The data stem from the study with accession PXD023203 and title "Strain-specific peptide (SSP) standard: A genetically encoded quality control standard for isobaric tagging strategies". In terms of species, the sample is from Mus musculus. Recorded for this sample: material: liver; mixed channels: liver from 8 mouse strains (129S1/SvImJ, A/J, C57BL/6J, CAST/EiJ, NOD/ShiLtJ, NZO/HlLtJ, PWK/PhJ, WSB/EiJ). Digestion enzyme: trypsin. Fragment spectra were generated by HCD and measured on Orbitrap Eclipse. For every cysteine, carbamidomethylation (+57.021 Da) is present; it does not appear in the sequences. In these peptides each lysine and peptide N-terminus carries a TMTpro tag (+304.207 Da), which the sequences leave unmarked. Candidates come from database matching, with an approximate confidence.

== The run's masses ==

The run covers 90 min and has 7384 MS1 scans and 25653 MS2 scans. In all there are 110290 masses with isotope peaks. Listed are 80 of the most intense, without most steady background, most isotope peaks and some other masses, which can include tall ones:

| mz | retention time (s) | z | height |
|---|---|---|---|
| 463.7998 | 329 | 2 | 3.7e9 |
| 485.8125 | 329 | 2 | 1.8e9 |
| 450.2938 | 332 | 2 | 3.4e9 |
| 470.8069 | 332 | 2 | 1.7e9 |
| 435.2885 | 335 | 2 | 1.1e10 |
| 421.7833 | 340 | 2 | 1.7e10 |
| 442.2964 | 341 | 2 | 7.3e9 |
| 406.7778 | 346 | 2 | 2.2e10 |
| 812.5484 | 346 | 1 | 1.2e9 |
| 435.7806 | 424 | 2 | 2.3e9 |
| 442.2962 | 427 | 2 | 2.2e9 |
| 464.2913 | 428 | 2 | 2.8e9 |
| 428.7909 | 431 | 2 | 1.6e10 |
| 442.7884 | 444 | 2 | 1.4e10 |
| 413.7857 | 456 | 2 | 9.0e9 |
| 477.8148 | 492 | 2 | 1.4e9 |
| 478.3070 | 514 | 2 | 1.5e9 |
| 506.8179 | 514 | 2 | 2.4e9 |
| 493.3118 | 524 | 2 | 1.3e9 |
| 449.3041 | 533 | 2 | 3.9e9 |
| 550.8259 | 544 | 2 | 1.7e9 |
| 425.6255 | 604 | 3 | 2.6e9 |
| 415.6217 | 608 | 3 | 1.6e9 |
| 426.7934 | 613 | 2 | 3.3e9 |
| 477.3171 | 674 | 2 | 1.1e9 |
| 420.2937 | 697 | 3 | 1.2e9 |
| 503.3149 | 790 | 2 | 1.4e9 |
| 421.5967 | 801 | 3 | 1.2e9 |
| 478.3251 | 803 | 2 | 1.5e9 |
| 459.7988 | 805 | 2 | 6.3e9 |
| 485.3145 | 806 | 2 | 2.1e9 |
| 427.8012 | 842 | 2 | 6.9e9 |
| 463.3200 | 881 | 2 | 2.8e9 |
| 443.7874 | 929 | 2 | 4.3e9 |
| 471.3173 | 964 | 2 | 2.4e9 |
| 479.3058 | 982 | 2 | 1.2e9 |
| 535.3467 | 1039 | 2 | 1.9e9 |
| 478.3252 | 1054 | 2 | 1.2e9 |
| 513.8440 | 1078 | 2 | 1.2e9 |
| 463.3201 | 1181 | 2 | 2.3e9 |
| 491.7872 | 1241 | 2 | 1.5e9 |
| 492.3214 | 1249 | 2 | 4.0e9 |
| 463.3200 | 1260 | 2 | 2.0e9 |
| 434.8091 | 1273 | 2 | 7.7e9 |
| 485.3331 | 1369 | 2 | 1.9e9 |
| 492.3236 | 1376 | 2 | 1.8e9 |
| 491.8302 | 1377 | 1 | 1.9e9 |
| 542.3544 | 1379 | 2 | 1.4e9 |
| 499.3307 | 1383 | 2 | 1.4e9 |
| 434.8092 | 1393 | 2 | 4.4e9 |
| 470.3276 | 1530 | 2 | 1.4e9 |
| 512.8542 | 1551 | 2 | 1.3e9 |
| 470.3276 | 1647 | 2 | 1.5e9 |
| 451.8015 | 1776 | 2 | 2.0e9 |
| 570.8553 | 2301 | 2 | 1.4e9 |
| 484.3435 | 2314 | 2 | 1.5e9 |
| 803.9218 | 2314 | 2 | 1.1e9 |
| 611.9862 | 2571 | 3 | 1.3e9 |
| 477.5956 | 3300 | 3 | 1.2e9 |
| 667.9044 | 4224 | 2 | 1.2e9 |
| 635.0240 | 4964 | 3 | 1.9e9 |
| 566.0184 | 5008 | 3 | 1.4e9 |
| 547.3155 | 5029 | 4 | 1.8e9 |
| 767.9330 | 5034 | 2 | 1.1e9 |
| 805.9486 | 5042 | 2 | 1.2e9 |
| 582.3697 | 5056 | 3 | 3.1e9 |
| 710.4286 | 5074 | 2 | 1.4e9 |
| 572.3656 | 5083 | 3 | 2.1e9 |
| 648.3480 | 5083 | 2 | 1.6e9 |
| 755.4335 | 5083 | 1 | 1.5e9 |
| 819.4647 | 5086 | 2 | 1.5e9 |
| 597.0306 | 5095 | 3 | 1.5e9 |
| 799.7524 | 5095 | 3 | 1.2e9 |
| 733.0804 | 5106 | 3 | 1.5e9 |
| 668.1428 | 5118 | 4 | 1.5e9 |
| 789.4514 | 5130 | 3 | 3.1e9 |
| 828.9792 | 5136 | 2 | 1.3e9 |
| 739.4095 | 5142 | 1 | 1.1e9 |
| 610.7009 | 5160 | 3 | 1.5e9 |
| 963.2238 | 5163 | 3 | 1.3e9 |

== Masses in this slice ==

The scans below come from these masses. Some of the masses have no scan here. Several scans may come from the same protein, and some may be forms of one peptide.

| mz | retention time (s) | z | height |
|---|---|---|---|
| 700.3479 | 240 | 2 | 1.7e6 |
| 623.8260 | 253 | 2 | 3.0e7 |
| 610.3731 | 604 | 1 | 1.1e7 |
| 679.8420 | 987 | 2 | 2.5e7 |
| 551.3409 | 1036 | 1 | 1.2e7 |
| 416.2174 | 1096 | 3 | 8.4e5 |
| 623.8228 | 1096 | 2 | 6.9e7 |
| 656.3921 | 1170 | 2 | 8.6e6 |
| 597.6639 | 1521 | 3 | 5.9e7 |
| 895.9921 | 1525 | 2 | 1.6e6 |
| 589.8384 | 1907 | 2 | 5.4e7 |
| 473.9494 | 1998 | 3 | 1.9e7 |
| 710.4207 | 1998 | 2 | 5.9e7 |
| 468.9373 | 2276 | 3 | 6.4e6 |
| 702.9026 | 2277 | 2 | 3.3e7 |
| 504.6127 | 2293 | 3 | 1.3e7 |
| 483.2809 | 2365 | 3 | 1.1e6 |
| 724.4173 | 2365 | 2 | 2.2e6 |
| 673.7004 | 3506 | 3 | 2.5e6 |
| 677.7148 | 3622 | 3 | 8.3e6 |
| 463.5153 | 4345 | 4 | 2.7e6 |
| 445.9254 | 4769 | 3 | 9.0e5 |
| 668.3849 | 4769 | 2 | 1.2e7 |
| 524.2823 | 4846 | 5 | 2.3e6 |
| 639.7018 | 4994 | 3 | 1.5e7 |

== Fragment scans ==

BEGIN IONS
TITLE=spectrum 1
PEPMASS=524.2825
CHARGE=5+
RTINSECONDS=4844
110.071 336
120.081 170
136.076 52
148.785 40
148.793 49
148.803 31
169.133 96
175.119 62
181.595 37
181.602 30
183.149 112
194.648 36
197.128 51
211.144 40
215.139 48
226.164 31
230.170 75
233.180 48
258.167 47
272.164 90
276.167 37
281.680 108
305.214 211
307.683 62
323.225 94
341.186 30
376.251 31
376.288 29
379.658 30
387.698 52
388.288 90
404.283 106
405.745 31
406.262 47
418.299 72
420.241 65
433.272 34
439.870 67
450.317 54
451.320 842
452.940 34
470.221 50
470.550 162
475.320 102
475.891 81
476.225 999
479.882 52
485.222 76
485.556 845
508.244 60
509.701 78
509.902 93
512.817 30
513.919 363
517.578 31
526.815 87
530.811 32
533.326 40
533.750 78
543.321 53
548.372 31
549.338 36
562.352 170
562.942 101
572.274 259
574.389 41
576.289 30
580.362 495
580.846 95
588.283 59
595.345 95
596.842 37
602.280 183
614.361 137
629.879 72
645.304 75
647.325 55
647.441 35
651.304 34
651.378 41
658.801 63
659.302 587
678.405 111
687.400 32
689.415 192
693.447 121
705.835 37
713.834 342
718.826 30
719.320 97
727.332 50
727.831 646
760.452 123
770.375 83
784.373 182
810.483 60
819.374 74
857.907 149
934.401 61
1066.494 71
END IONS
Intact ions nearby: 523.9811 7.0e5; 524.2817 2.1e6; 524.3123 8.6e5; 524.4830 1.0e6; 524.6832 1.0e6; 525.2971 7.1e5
Matches:
1. THACYEHNHIFPLLEK | 99%
From: Phenylalanine-4-hydroxylase (Pah, P16331)
Annotation:
110.071: imm(H)
120.081: imm(F)
136.076: imm(Y)
183.149: internal PL-CO
211.144: internal PL
226.164: y1 2+
272.164: b2 2+
281.680: y2-H2O 2+
305.214: intact tag
307.683: b3 2+
387.698: b4 2+
406.262: b1
439.870: b8 3+
451.320: y1
485.556: b9 3+
533.750: b6 2+
543.321: b2
562.352: y2-H2O
572.274: b11 3+
580.362: y2
602.280: b7 2+
614.361: b3
659.302: b8 2+
693.447: y3
718.826: b9-H2O 2+
719.320: b9-NH3 2+
727.831: b9 2+
784.373: b10 2+
857.907: b11 2+
1066.494: b6

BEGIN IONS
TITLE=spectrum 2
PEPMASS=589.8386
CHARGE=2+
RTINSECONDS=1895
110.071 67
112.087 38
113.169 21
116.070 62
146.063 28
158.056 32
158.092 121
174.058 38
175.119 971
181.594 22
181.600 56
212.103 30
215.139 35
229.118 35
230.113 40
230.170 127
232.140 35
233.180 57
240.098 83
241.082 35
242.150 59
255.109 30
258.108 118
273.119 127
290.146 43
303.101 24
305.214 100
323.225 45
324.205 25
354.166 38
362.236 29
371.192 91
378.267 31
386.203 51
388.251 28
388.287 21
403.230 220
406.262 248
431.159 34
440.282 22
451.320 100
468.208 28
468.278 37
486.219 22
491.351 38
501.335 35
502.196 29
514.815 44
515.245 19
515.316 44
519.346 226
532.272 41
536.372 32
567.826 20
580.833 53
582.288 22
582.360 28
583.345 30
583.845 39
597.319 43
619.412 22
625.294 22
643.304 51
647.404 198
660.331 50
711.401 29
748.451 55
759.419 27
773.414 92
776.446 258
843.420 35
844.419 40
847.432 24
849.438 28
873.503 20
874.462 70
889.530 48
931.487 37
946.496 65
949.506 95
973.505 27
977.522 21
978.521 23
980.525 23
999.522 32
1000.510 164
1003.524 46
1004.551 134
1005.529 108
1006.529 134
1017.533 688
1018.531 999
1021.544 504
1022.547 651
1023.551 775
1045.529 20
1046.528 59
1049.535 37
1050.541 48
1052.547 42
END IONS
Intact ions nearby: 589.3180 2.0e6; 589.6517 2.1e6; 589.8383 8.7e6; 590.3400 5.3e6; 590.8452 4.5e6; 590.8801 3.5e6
Matches:
1. TIQELDR | 99%
From: Phenylalanine-4-hydroxylase (Pah, P16331)
Annotation:
112.087: imm(R-NH3)
158.092: y1-NH3
175.119: y1
273.119: y2-NH3
290.146: y2
305.214: intact tag
371.192: internal IQE
378.267: a1
386.203: y3-NH3
403.230: y3
406.262: b1
486.219: internal QELD
491.351: a2
501.335: b2-H2O
515.245: y4-NH3
519.346: b2
532.272: y4
580.833: p-H2O 2+
619.412: a3
643.304: y5-NH3
647.404: b3
660.331: y5
748.451: a4
759.419: b4-NH3
773.414: y6
776.446: b4
889.530: b5
1004.551: b6

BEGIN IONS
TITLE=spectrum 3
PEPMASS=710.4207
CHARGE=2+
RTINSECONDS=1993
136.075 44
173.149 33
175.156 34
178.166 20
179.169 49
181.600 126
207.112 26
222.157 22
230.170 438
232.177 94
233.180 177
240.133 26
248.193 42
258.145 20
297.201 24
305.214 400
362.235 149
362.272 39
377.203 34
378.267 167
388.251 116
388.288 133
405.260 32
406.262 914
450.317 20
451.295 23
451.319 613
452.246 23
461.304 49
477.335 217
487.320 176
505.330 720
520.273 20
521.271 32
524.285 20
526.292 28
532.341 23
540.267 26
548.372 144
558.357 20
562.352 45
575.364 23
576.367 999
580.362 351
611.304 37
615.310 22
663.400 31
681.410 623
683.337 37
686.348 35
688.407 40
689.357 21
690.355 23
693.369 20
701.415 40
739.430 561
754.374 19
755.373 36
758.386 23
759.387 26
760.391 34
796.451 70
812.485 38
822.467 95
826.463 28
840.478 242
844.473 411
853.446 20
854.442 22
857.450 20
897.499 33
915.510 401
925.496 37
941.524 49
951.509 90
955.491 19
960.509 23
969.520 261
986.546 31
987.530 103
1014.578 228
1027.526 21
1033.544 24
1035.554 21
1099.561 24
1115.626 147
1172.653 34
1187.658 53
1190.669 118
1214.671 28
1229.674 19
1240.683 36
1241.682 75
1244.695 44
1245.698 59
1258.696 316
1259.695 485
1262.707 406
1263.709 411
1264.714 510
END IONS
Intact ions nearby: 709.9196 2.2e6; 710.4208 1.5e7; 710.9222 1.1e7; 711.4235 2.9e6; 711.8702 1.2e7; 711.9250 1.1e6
Matches:
1. TVAYTEK | 99%
From: Protein disulfide-isomerase A3 (Pdia3, P27773)
Annotation:
136.075: imm(Y)
305.214: intact tag
378.267: a1
406.262: b1
451.319: y1
477.335: a2
487.320: b2-H2O
505.330: b2
548.372: a3
558.357: b3-H2O
562.352: y2-H2O
576.367: b3
580.362: y2
663.400: y3-H2O
681.410: y3
701.415: p-H2O 2+
739.430: b4
812.485: a5
822.467: b5-H2O
826.463: y4-H2O
840.478: b5
844.473: y4
897.499: y5-H2O
915.510: y5
941.524: a6
951.509: b6-H2O
969.520: b6
1014.578: y6

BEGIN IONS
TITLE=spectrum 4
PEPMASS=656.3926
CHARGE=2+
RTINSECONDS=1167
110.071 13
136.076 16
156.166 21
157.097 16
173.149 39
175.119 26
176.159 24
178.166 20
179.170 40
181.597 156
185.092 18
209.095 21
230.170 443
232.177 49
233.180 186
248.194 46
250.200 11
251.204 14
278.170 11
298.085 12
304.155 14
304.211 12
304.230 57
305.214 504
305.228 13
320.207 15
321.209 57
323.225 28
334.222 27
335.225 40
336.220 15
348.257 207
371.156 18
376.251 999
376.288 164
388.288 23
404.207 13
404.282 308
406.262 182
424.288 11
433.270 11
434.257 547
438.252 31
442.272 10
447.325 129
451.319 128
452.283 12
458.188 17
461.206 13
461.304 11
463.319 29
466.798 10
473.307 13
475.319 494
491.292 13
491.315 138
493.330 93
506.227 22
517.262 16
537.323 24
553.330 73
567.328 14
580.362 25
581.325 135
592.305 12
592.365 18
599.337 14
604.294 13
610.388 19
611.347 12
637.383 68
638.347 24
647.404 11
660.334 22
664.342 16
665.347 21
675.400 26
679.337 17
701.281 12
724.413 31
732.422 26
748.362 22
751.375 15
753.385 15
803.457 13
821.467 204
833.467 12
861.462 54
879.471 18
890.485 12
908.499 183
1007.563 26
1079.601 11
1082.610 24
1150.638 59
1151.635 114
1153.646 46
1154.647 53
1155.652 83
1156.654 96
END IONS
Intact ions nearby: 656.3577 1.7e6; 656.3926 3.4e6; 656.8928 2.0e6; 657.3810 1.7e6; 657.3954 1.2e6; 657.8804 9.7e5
Matches:
1. VSPSGEK | 99%
From: NADH dehydrogenase [ubiquinone] iron-sulfur protein 6, mitochondrial (Ndufs6, P52503)
Annotation:
305.214: intact tag
376.288: a1
404.282: b1
451.319: y1
463.319: a2
473.307: b2-H2O
491.315: b2
580.362: y2
637.383: y3
647.404: a4
675.400: b4
724.413: y4
732.422: b5
803.457: y5-H2O
821.467: y5
833.467: a6
861.462: b6
890.485: y6-H2O
908.499: y6

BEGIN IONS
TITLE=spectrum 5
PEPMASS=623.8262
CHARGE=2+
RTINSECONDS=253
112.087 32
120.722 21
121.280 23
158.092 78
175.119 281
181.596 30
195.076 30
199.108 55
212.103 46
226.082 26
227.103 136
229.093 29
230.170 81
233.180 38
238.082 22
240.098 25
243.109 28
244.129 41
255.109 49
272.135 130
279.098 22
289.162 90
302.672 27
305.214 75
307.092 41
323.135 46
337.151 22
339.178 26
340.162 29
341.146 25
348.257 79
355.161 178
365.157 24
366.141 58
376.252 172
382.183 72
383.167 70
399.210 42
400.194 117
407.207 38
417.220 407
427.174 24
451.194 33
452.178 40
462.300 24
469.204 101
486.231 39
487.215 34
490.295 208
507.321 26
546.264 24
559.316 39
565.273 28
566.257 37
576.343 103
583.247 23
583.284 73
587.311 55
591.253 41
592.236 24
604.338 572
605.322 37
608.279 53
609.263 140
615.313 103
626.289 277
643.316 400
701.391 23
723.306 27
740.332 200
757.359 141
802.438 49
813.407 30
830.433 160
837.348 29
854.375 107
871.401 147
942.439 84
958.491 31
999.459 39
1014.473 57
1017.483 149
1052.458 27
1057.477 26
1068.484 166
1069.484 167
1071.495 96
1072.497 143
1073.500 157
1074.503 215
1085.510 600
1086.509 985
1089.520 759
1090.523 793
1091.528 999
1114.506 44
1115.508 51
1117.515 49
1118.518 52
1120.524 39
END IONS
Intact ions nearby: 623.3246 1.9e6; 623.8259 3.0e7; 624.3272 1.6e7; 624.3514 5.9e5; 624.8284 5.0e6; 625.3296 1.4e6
Matches:
1. ANNPEQNR | 99%
From: Staphylococcal nuclease domain-containing protein 1 (Snd1, Q78PY7)
Annotation:
112.087: imm(R-NH3)
158.092: y1-NH3
175.119: y1
272.135: y2-NH3
289.162: y2
305.214: intact tag
323.135: internal NPE-H2O
337.151: internal PEQ-H2O
341.146: internal NPE
348.257: a1
355.161: internal PEQ
376.252: b1
399.210: y3-H2O
400.194: y3-NH3
417.220: y3
462.300: a2
469.204: internal NPEQ
490.295: b2
546.264: y4
576.343: a3
587.311: b3-NH3
604.338: b3
615.313: p-NH3 2+
626.289: y5-NH3
643.316: y5
701.391: b4
740.332: y6-NH3
757.359: y6
802.438: a5
813.407: b5-NH3
830.433: b5
854.375: y7-NH3
871.401: y7
958.491: b6

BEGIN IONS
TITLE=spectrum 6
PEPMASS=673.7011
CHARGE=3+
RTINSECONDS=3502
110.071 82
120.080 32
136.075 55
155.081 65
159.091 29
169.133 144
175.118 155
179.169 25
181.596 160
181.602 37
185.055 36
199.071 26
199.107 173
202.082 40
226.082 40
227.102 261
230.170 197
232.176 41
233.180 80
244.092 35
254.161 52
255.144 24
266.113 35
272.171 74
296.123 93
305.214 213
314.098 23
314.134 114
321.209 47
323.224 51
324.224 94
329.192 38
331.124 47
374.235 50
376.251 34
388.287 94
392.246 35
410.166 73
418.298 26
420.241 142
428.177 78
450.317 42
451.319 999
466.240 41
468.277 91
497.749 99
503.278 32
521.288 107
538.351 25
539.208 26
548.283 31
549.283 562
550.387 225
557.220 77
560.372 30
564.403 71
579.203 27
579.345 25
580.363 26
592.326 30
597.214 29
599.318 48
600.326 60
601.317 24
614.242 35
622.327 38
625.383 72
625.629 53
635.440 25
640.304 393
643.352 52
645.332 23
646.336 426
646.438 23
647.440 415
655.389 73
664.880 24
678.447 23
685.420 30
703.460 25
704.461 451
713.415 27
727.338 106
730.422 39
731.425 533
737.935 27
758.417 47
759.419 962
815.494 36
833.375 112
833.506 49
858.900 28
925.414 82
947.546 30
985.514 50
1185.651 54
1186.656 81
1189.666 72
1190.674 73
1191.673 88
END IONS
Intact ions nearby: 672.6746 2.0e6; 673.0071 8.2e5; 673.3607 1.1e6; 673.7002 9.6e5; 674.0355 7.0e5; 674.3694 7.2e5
Matches:
1. S[+27.9949]EPIPESNEGPVK | 75%
From: Protein disulfide-isomerase A3 (Pdia3, P27773), if the peptide is right
Annotation:
155.081: internal GP
199.107: internal EP-CO
202.082: internal SN
226.082: internal NE-H2O
227.102: internal EP
244.092: internal NE
296.123: internal PES-H2O
305.214: intact tag
314.134: internal PES
324.224: y3 2+
331.124: internal ESN
392.246: a1
420.241: b1
428.177: internal PESN
451.319: y1
521.288: a2
549.283: b2
550.387: y2
557.220: internal PESNE
614.242: internal PESNEG
622.327: y9-NH3 2+
646.336: b3
647.440: y3
704.461: y4
731.425: a4
759.419: b4
815.494: y5-H2O
833.506: y5
947.546: y6
985.514: b6

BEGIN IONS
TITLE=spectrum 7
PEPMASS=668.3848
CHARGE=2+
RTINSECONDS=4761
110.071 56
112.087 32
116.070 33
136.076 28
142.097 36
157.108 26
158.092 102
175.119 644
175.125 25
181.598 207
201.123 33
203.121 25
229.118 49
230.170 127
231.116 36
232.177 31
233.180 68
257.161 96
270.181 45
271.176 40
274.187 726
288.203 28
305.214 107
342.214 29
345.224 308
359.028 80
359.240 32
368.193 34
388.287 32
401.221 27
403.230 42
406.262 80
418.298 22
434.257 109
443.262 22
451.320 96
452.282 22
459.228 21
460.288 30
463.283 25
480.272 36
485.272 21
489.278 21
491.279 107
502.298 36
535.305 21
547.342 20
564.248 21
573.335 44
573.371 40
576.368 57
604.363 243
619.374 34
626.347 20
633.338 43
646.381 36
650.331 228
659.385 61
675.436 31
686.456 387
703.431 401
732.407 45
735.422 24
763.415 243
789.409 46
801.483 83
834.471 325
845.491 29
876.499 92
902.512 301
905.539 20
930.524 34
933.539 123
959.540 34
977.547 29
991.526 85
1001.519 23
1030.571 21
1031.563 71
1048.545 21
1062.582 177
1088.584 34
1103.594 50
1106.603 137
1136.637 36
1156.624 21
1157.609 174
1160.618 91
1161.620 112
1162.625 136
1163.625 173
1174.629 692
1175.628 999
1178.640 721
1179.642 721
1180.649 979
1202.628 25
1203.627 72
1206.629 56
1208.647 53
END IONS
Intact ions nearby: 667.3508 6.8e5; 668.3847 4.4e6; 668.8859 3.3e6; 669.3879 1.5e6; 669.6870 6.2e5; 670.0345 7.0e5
Matches:
1. EGLVMVEVR | 99%
From: Staphylococcal nuclease domain-containing protein 1 (Snd1, Q78PY7)
Annotation:
112.087: imm(R-NH3)
157.108: y1-H2O
158.092: y1-NH3
175.119: y1
257.161: y2-NH3
270.181: internal GLV
274.187: y2
305.214: intact tag
401.221: internal GLVM
403.230: y3
406.262: a1
434.257: b1
459.228: internal VMVE
463.283: a2
485.272: y4-NH3
491.279: b2
502.298: y4
576.368: a3
604.363: b3
633.338: y5
659.385: p-H2O 2+
675.436: a4
703.431: b4
732.407: y6
834.471: b5
845.491: y7
902.512: y8
905.539: a6
933.539: b6
1062.582: b7
Probable second peptide in the scan: TEDIITAIR/2 at m/z 668.39, with y2 288.203, y3 359.240, y4 460.288, b2 535.305, y5 573.371, b3 650.331, y6 686.456, b4 763.415, y7 801.483, b5 876.499, y8 930.524, b6 977.547

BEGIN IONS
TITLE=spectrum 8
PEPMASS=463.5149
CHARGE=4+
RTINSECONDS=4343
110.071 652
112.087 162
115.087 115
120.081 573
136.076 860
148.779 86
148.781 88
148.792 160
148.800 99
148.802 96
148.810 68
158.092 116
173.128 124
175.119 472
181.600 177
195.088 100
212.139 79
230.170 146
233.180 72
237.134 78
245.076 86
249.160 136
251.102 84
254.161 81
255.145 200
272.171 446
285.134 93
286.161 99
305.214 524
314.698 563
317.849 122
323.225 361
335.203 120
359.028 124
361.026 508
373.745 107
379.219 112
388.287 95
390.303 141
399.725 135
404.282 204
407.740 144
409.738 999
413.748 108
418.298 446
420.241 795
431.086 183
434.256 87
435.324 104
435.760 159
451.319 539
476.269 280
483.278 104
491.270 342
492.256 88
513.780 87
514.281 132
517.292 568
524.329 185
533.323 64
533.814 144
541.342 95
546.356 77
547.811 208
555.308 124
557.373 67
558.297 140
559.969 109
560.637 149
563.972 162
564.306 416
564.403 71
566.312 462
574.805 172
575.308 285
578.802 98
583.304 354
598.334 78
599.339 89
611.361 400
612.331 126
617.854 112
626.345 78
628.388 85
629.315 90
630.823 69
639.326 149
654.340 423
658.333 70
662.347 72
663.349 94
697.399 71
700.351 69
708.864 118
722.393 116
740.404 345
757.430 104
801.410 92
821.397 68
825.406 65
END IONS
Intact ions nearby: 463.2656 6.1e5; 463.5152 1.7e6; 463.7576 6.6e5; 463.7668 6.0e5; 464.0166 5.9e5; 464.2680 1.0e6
Matches:
1. LREDYLESLRPR | 99%
From: N-acetylglutamate synthase, mitochondrial (Nags, Q8R4H7)
Annotation:
112.087: imm(R-NH3)
136.076: imm(Y)
158.092: y1-NH3
175.119: y1
254.161: y2-H2O
255.145: y2-NH3
272.171: y2
305.214: intact tag
314.698: y5 2+
379.219: y6 2+
390.303: a1
409.738: b4 2+
418.298: b1
435.760: y7 2+
491.270: b5 2+
517.292: y8 2+
524.329: y4-NH3
547.811: b6 2+
557.373: b2-NH3
574.805: y9 2+
611.361: y5-NH3
612.331: b7 2+
628.388: y5
639.326: y10 2+
708.864: y11-NH3 2+
740.404: y6-NH3
757.430: y6

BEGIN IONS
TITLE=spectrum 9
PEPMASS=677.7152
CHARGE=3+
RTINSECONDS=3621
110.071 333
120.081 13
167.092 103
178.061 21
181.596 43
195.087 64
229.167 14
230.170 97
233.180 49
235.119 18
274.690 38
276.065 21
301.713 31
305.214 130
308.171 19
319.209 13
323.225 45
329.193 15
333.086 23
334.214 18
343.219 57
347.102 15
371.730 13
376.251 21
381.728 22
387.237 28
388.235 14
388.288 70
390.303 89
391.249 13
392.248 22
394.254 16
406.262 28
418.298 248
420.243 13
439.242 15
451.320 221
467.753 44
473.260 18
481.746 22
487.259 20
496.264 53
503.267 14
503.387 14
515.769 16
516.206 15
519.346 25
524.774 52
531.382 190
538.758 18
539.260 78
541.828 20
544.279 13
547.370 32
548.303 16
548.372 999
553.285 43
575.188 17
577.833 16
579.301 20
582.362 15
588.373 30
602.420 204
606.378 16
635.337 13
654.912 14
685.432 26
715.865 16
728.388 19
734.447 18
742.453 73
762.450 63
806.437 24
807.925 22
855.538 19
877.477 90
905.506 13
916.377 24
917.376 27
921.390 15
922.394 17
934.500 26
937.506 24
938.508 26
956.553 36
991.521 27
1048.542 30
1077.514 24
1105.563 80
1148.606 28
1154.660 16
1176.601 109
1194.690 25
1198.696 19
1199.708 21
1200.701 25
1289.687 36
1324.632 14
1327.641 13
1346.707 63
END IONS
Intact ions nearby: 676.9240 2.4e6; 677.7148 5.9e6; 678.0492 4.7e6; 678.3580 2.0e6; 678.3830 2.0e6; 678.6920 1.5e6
Matches:
1. IIACDGGGGALGHPK | 99%
From: NADH dehydrogenase [ubiquinone] iron-sulfur protein 6, mitochondrial (Ndufs6, P52503)
Annotation:
110.071: imm(H)
167.092: internal GH-CO
195.087: internal GH
235.119: internal HP
274.690: y2 2+
276.065: internal CD
305.214: intact tag
308.171: internal LGH
333.086: internal CDG
343.219: y3 2+
347.102: internal ACD
371.730: y4 2+
390.303: a1
418.298: b1
451.320: y1
503.387: a2
531.382: b2
548.372: y2
577.833: y10 2+
602.420: b3
685.432: y3
742.453: y4
762.450: b4
855.538: y5
877.477: b5
934.500: b6
991.521: b7
1048.542: b8
1105.563: b9
1148.606: a10
1154.660: y10
1176.601: b10
1289.687: b11
1346.707: b12

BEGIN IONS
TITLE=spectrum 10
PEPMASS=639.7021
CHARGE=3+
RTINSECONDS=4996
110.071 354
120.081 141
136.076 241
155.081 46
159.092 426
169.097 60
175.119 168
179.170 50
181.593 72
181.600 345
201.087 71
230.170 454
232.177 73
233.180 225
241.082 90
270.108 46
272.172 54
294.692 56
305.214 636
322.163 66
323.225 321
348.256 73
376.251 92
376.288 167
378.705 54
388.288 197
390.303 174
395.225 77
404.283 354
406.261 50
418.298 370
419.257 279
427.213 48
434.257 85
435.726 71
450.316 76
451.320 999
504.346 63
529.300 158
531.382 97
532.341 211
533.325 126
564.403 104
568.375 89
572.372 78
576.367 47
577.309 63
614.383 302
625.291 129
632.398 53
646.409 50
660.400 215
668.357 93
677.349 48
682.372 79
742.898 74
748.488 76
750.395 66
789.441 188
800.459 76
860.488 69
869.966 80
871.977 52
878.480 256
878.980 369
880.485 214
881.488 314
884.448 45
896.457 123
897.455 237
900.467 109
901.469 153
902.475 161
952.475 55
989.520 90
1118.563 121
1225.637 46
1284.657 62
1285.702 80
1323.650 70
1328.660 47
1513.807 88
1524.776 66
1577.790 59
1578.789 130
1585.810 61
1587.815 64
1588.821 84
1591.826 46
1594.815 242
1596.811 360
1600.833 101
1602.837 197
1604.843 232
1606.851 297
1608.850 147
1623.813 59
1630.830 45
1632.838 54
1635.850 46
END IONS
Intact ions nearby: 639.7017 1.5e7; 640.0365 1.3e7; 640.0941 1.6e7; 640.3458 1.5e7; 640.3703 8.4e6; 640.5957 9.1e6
Matches:
1. VEVLDNTQQLK plus a sodium ion in place of a proton (+21.982 Da), site not determined | 90%
From: Phenylalanine-4-hydroxylase (Pah, P16331)
Annotation:
305.214: intact tag
376.288: a1
404.283: b1
451.320: y1
533.325: b2
564.403: y2
614.383: b3-H2O
632.398: b3
1225.637: b8
1285.702: y8
1513.807: y10

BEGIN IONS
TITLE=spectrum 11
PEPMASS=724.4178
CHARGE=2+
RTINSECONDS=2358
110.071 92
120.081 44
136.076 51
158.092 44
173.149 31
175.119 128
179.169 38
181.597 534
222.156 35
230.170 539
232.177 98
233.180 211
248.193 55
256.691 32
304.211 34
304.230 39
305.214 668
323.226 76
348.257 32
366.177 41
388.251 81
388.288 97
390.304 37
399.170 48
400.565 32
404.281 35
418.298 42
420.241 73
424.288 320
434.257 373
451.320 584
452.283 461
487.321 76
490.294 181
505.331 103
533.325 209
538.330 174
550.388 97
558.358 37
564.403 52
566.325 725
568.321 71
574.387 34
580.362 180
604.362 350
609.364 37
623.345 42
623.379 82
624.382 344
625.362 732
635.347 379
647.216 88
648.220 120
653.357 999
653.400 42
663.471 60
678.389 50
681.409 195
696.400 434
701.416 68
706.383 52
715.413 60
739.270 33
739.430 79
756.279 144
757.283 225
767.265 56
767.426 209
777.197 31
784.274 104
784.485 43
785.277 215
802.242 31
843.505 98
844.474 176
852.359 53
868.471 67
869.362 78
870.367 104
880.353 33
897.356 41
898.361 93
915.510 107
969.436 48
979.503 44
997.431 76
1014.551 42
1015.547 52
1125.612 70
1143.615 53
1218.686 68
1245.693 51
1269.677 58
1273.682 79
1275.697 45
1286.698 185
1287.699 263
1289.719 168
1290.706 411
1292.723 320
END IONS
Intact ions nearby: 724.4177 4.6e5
Relative to scan 3, this peptide measures about 27.99 Da heavier. The peaks in common include scan 3's y1, y2, y3, y4 and y5. Moved by the same mass: scan 3's b1 to 434.257, b2 to 533.325, b3 to 604.362, b4 to 767.426, b5 to 868.471.
Matches:
1. T[+27.9949]VAYTEK | 90%
From: Protein disulfide-isomerase A3 (Pdia3, P27773)
Annotation:
136.076: imm(Y)
305.214: intact tag
434.257: b1
451.320: y1
505.331: a2
533.325: b2
580.362: y2
604.362: b3
681.409: y3
715.413: p-H2O 2+
739.430: a4
767.426: b4
844.474: y4
868.471: b5
915.510: y5
979.503: b6-H2O

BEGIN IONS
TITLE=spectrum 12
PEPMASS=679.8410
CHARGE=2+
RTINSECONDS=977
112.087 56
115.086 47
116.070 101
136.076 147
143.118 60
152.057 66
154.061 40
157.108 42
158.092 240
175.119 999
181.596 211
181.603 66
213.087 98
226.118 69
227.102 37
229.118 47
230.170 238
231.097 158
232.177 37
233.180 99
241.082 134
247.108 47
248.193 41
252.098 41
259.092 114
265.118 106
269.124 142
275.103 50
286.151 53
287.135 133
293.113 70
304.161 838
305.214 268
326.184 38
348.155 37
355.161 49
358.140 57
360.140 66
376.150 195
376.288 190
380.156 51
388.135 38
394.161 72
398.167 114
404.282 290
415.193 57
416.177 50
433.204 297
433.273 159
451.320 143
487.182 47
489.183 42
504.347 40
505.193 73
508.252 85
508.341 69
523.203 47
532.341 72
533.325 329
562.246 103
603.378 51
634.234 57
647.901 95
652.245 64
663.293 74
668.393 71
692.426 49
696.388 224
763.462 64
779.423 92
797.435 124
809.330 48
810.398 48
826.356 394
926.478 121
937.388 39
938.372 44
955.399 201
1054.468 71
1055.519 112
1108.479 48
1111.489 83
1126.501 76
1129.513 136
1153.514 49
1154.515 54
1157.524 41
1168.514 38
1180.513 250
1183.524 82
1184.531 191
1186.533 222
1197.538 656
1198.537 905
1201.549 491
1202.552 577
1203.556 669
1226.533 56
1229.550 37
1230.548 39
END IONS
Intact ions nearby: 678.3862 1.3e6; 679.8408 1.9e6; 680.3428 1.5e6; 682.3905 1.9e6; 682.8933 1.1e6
Matches:
1. VEYTEEER | 99%
From: Phenylalanine-4-hydroxylase (Pah, P16331)
Annotation:
112.087: imm(R-NH3)
136.076: imm(Y)
157.108: y1-H2O
158.092: y1-NH3
175.119: y1
286.151: y2-H2O
287.135: y2-NH3
304.161: y2
305.214: intact tag
360.140: internal TEE
376.150: internal EYT-H2O
376.288: a1
388.135: internal EEE
394.161: internal EYT
404.282: b1
415.193: y3-H2O
416.177: y3-NH3
433.204: y3
489.183: internal TEEE
523.203: internal EYTE
533.325: b2
562.246: y4
663.293: y5
668.393: a3
696.388: b3
779.423: b4-H2O
797.435: b4
809.330: y6-NH3
826.356: y6
926.478: b5
937.388: y7-H2O
938.372: y7-NH3
955.399: y7
1055.519: b6

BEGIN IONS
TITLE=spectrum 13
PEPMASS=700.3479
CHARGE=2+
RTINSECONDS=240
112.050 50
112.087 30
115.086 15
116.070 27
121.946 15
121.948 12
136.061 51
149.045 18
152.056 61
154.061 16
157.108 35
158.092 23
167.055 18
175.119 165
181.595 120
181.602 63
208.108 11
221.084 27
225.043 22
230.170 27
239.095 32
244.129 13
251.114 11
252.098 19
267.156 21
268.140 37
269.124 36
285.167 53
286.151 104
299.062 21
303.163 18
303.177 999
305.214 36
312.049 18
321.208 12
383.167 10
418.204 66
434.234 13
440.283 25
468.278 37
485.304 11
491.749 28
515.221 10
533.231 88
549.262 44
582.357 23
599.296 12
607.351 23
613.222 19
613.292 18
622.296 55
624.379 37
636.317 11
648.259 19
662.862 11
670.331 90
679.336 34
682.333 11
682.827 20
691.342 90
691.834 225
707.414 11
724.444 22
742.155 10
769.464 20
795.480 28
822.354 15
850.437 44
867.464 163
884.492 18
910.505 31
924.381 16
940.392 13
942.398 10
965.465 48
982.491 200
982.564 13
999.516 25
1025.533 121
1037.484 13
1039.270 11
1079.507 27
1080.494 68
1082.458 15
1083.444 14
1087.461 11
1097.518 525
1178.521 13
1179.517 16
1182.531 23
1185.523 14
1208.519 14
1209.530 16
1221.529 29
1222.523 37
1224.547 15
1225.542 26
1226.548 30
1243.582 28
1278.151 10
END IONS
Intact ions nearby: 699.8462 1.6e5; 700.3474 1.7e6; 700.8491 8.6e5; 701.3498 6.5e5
Matches:
1. YRQDDDQR | 99%
From: Staphylococcal nuclease domain-containing protein 1 (Snd1, Q78PY7)
Annotation:
112.087: imm(R-NH3)
157.108: y1-H2O
158.092: y1-NH3
175.119: y1
285.167: y2-H2O
286.151: y2-NH3
303.177: y2
305.214: intact tag
418.204: y3
434.234: b4 2+
440.283: a1
468.278: b1
491.749: b5 2+
515.221: y4-H2O
533.231: y4
549.262: b6 2+
607.351: b2-NH3
613.292: b7 2+
624.379: b2
648.259: y5
691.342: p-H2O 2+
691.834: p-NH3 2+
724.444: a3
850.437: b4-NH3
867.464: b4
965.465: b5-NH3
982.491: b5
1079.507: b6-H2O
1080.494: b6-NH3
1097.518: b6

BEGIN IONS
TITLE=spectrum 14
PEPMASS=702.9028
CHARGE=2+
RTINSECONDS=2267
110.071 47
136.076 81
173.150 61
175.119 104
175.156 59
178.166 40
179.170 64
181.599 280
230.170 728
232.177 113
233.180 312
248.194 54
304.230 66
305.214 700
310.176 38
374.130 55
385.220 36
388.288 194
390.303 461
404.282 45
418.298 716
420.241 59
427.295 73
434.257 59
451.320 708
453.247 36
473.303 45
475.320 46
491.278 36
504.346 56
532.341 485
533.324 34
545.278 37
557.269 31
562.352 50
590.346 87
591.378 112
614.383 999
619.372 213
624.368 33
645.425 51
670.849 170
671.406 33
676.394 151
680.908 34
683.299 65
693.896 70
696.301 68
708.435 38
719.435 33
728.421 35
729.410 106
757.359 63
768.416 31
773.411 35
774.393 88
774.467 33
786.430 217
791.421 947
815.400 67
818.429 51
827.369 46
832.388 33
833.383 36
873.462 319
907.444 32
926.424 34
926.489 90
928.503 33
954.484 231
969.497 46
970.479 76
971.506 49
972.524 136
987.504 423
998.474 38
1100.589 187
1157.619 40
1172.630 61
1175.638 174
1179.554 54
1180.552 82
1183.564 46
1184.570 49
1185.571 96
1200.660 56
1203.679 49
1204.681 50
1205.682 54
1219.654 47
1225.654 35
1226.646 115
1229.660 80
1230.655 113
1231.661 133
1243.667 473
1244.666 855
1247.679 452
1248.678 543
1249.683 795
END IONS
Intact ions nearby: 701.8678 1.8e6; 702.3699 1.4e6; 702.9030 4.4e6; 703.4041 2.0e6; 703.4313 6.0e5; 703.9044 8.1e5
Matches:
1. LNSGDYK | 99%
From: Staphylococcal nuclease domain-containing protein 1 (Snd1, Q78PY7)
Annotation:
136.076: imm(Y)
305.214: intact tag
374.130: internal NSGD
390.303: a1
418.298: b1
451.320: y1
504.346: a2
532.341: b2
591.378: a3
614.383: y2
619.372: b3
676.394: b4
693.896: p-H2O 2+
729.410: y3
768.416: y4-H2O
773.411: b5-H2O
774.393: b5-NH3
786.430: y4
791.421: b5
873.462: y5
926.489: a6
954.484: b6
969.497: y6-H2O
970.479: y6-NH3
987.504: y6

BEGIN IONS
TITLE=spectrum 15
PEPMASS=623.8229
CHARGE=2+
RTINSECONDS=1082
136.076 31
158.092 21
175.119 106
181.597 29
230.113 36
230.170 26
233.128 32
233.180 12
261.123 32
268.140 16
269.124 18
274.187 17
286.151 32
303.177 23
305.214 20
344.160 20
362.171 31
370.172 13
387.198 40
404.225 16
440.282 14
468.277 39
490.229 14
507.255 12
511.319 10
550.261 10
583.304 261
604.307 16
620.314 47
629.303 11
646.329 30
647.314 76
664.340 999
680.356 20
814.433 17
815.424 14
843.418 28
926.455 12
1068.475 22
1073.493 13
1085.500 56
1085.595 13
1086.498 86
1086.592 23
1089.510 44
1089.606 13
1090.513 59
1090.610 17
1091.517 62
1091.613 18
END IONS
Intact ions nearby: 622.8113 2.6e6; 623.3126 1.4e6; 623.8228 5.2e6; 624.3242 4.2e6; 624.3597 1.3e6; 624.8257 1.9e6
Matches:
1. YDPYTQR | 99%
From: Phenylalanine-4-hydroxylase (Pah, P16331)
Annotation:
136.076: imm(Y)
158.092: y1-NH3
175.119: y1
230.113: internal TQ
233.128: internal PY-CO
261.123: internal PY
286.151: y2-NH3
303.177: y2
305.214: intact tag
344.160: internal PYT-H2O
362.171: internal PYT
387.198: y3-NH3
404.225: y3
440.282: a1
468.277: b1
490.229: internal PYTQ
550.261: y4-NH3
583.304: b2
646.329: y5-H2O
647.314: y5-NH3
664.340: y5
680.356: b3
815.424: a4
843.418: b4
926.455: b5-H2O

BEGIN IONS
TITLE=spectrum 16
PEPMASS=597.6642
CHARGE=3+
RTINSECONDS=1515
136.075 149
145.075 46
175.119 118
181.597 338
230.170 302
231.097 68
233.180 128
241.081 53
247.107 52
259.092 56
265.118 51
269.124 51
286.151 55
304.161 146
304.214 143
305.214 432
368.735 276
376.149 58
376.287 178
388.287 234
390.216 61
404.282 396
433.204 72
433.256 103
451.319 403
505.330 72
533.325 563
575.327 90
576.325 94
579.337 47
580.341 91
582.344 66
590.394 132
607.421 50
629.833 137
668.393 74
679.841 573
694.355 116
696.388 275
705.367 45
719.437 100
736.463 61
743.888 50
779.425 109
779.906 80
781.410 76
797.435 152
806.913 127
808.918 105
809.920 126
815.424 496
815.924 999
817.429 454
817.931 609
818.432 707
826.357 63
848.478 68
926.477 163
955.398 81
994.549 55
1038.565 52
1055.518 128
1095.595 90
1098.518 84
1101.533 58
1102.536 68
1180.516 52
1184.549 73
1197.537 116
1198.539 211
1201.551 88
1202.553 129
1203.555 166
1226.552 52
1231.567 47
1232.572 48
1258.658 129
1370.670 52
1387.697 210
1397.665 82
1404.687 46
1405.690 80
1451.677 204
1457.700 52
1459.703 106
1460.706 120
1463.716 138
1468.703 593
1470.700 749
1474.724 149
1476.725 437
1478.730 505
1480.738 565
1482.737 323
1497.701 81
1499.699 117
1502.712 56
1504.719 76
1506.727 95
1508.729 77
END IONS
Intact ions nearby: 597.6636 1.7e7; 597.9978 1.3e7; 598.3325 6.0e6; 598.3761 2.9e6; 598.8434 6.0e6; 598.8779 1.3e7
Against scan 12, this peptide measures about 432.30 Da heavier. The peaks in common include scan 12's b1, b2, b3, b4, b5 and b6. Moved by the same mass: scan 12's y1 to 607.421 (y2 here), y2 to 736.463 (y3 here), y4 to 994.549 (y5 here), y5 to 1095.595 (y6 here), y6 to 1258.658 (y7 here).
Matches:
1. VEYTEEERK | 99%
From: Phenylalanine-4-hydroxylase (Pah, P16331)
Annotation:
136.075: imm(Y)
304.214: y2 2+
305.214: intact tag
368.735: y3 2+
376.287: a1
404.282: b1
433.256: y4 2+
451.319: y1
505.330: a2
533.325: b2
590.394: y2-NH3
607.421: y2
629.833: y7 2+
668.393: a3
694.355: y8 2+
696.388: b3
719.437: y3-NH3
736.463: y3
779.425: b4-H2O
797.435: b4
848.478: y4-NH3
926.477: b5
994.549: y5
1055.518: b6
1095.595: y6
1258.658: y7
1370.670: y8-NH3
1387.697: y8

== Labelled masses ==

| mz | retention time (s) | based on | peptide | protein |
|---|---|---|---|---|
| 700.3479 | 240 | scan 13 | YRQDDDQR | Snd1 |
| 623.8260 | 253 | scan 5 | ANNPEQNR | Snd1 |
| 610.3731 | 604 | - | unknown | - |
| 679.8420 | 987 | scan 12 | VEYTEEER | Pah |
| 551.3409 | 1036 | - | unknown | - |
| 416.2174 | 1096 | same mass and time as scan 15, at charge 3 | YDPYTQR | Pah |
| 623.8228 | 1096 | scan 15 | YDPYTQR | Pah |
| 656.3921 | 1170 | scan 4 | VSPSGEK | Ndufs6 |
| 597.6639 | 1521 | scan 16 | VEYTEEERK | Pah |
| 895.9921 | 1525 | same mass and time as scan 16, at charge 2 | VEYTEEERK | Pah |
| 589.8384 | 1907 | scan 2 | TIQELDR | Pah |
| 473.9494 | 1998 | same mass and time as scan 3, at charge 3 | TVAYTEK | Pdia3 |
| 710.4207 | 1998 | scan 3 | TVAYTEK | Pdia3 |
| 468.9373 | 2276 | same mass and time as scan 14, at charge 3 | LNSGDYK | Snd1 |
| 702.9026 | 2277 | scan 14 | LNSGDYK | Snd1 |
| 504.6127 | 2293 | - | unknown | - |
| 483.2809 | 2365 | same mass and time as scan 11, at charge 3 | T[+27.9949]VAYTEK | Pdia3 |
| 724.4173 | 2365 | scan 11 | T[+27.9949]VAYTEK | Pdia3 |
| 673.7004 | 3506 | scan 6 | S[+27.9949]EPIPESNEGPVK (uncertain) | Pdia3, if the peptide is right |
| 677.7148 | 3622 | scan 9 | IIACDGGGGALGHPK | Ndufs6 |
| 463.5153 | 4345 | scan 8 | LREDYLESLRPR | Nags |
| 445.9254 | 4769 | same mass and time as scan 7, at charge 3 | EGLVMVEVR | Snd1 |
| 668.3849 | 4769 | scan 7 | EGLVMVEVR | Snd1 |
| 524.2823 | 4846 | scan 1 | THACYEHNHIFPLLEK | Pah |
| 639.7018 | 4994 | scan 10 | VEVLDNTQQLK with a sodium ion in place of a proton (+21.982 Da); the site is not settled | Pah |

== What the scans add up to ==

- Scans 1, 2, 10, 12, 15 and 16: 6 peptides of Phenylalanine-4-hydroxylase (Pah, P16331). These scans cover residues 124-130, 177-185, 200-215 and 414-431 of its 453 residues.
- Scans 4 and 9: 2 peptides of NADH dehydrogenase [ubiquinone] iron-sulfur protein 6, mitochondrial (Ndufs6, P52503). These scans cover residues 24-30 and 76-90 of its 116 residues.
- Scans 5, 7, 13 and 14: 4 peptides of Staphylococcal nuclease domain-containing protein 1 (Snd1, Q78PY7). These scans cover residues 141-148, 360-366, 465-472 and 858-866 of its 910 residues.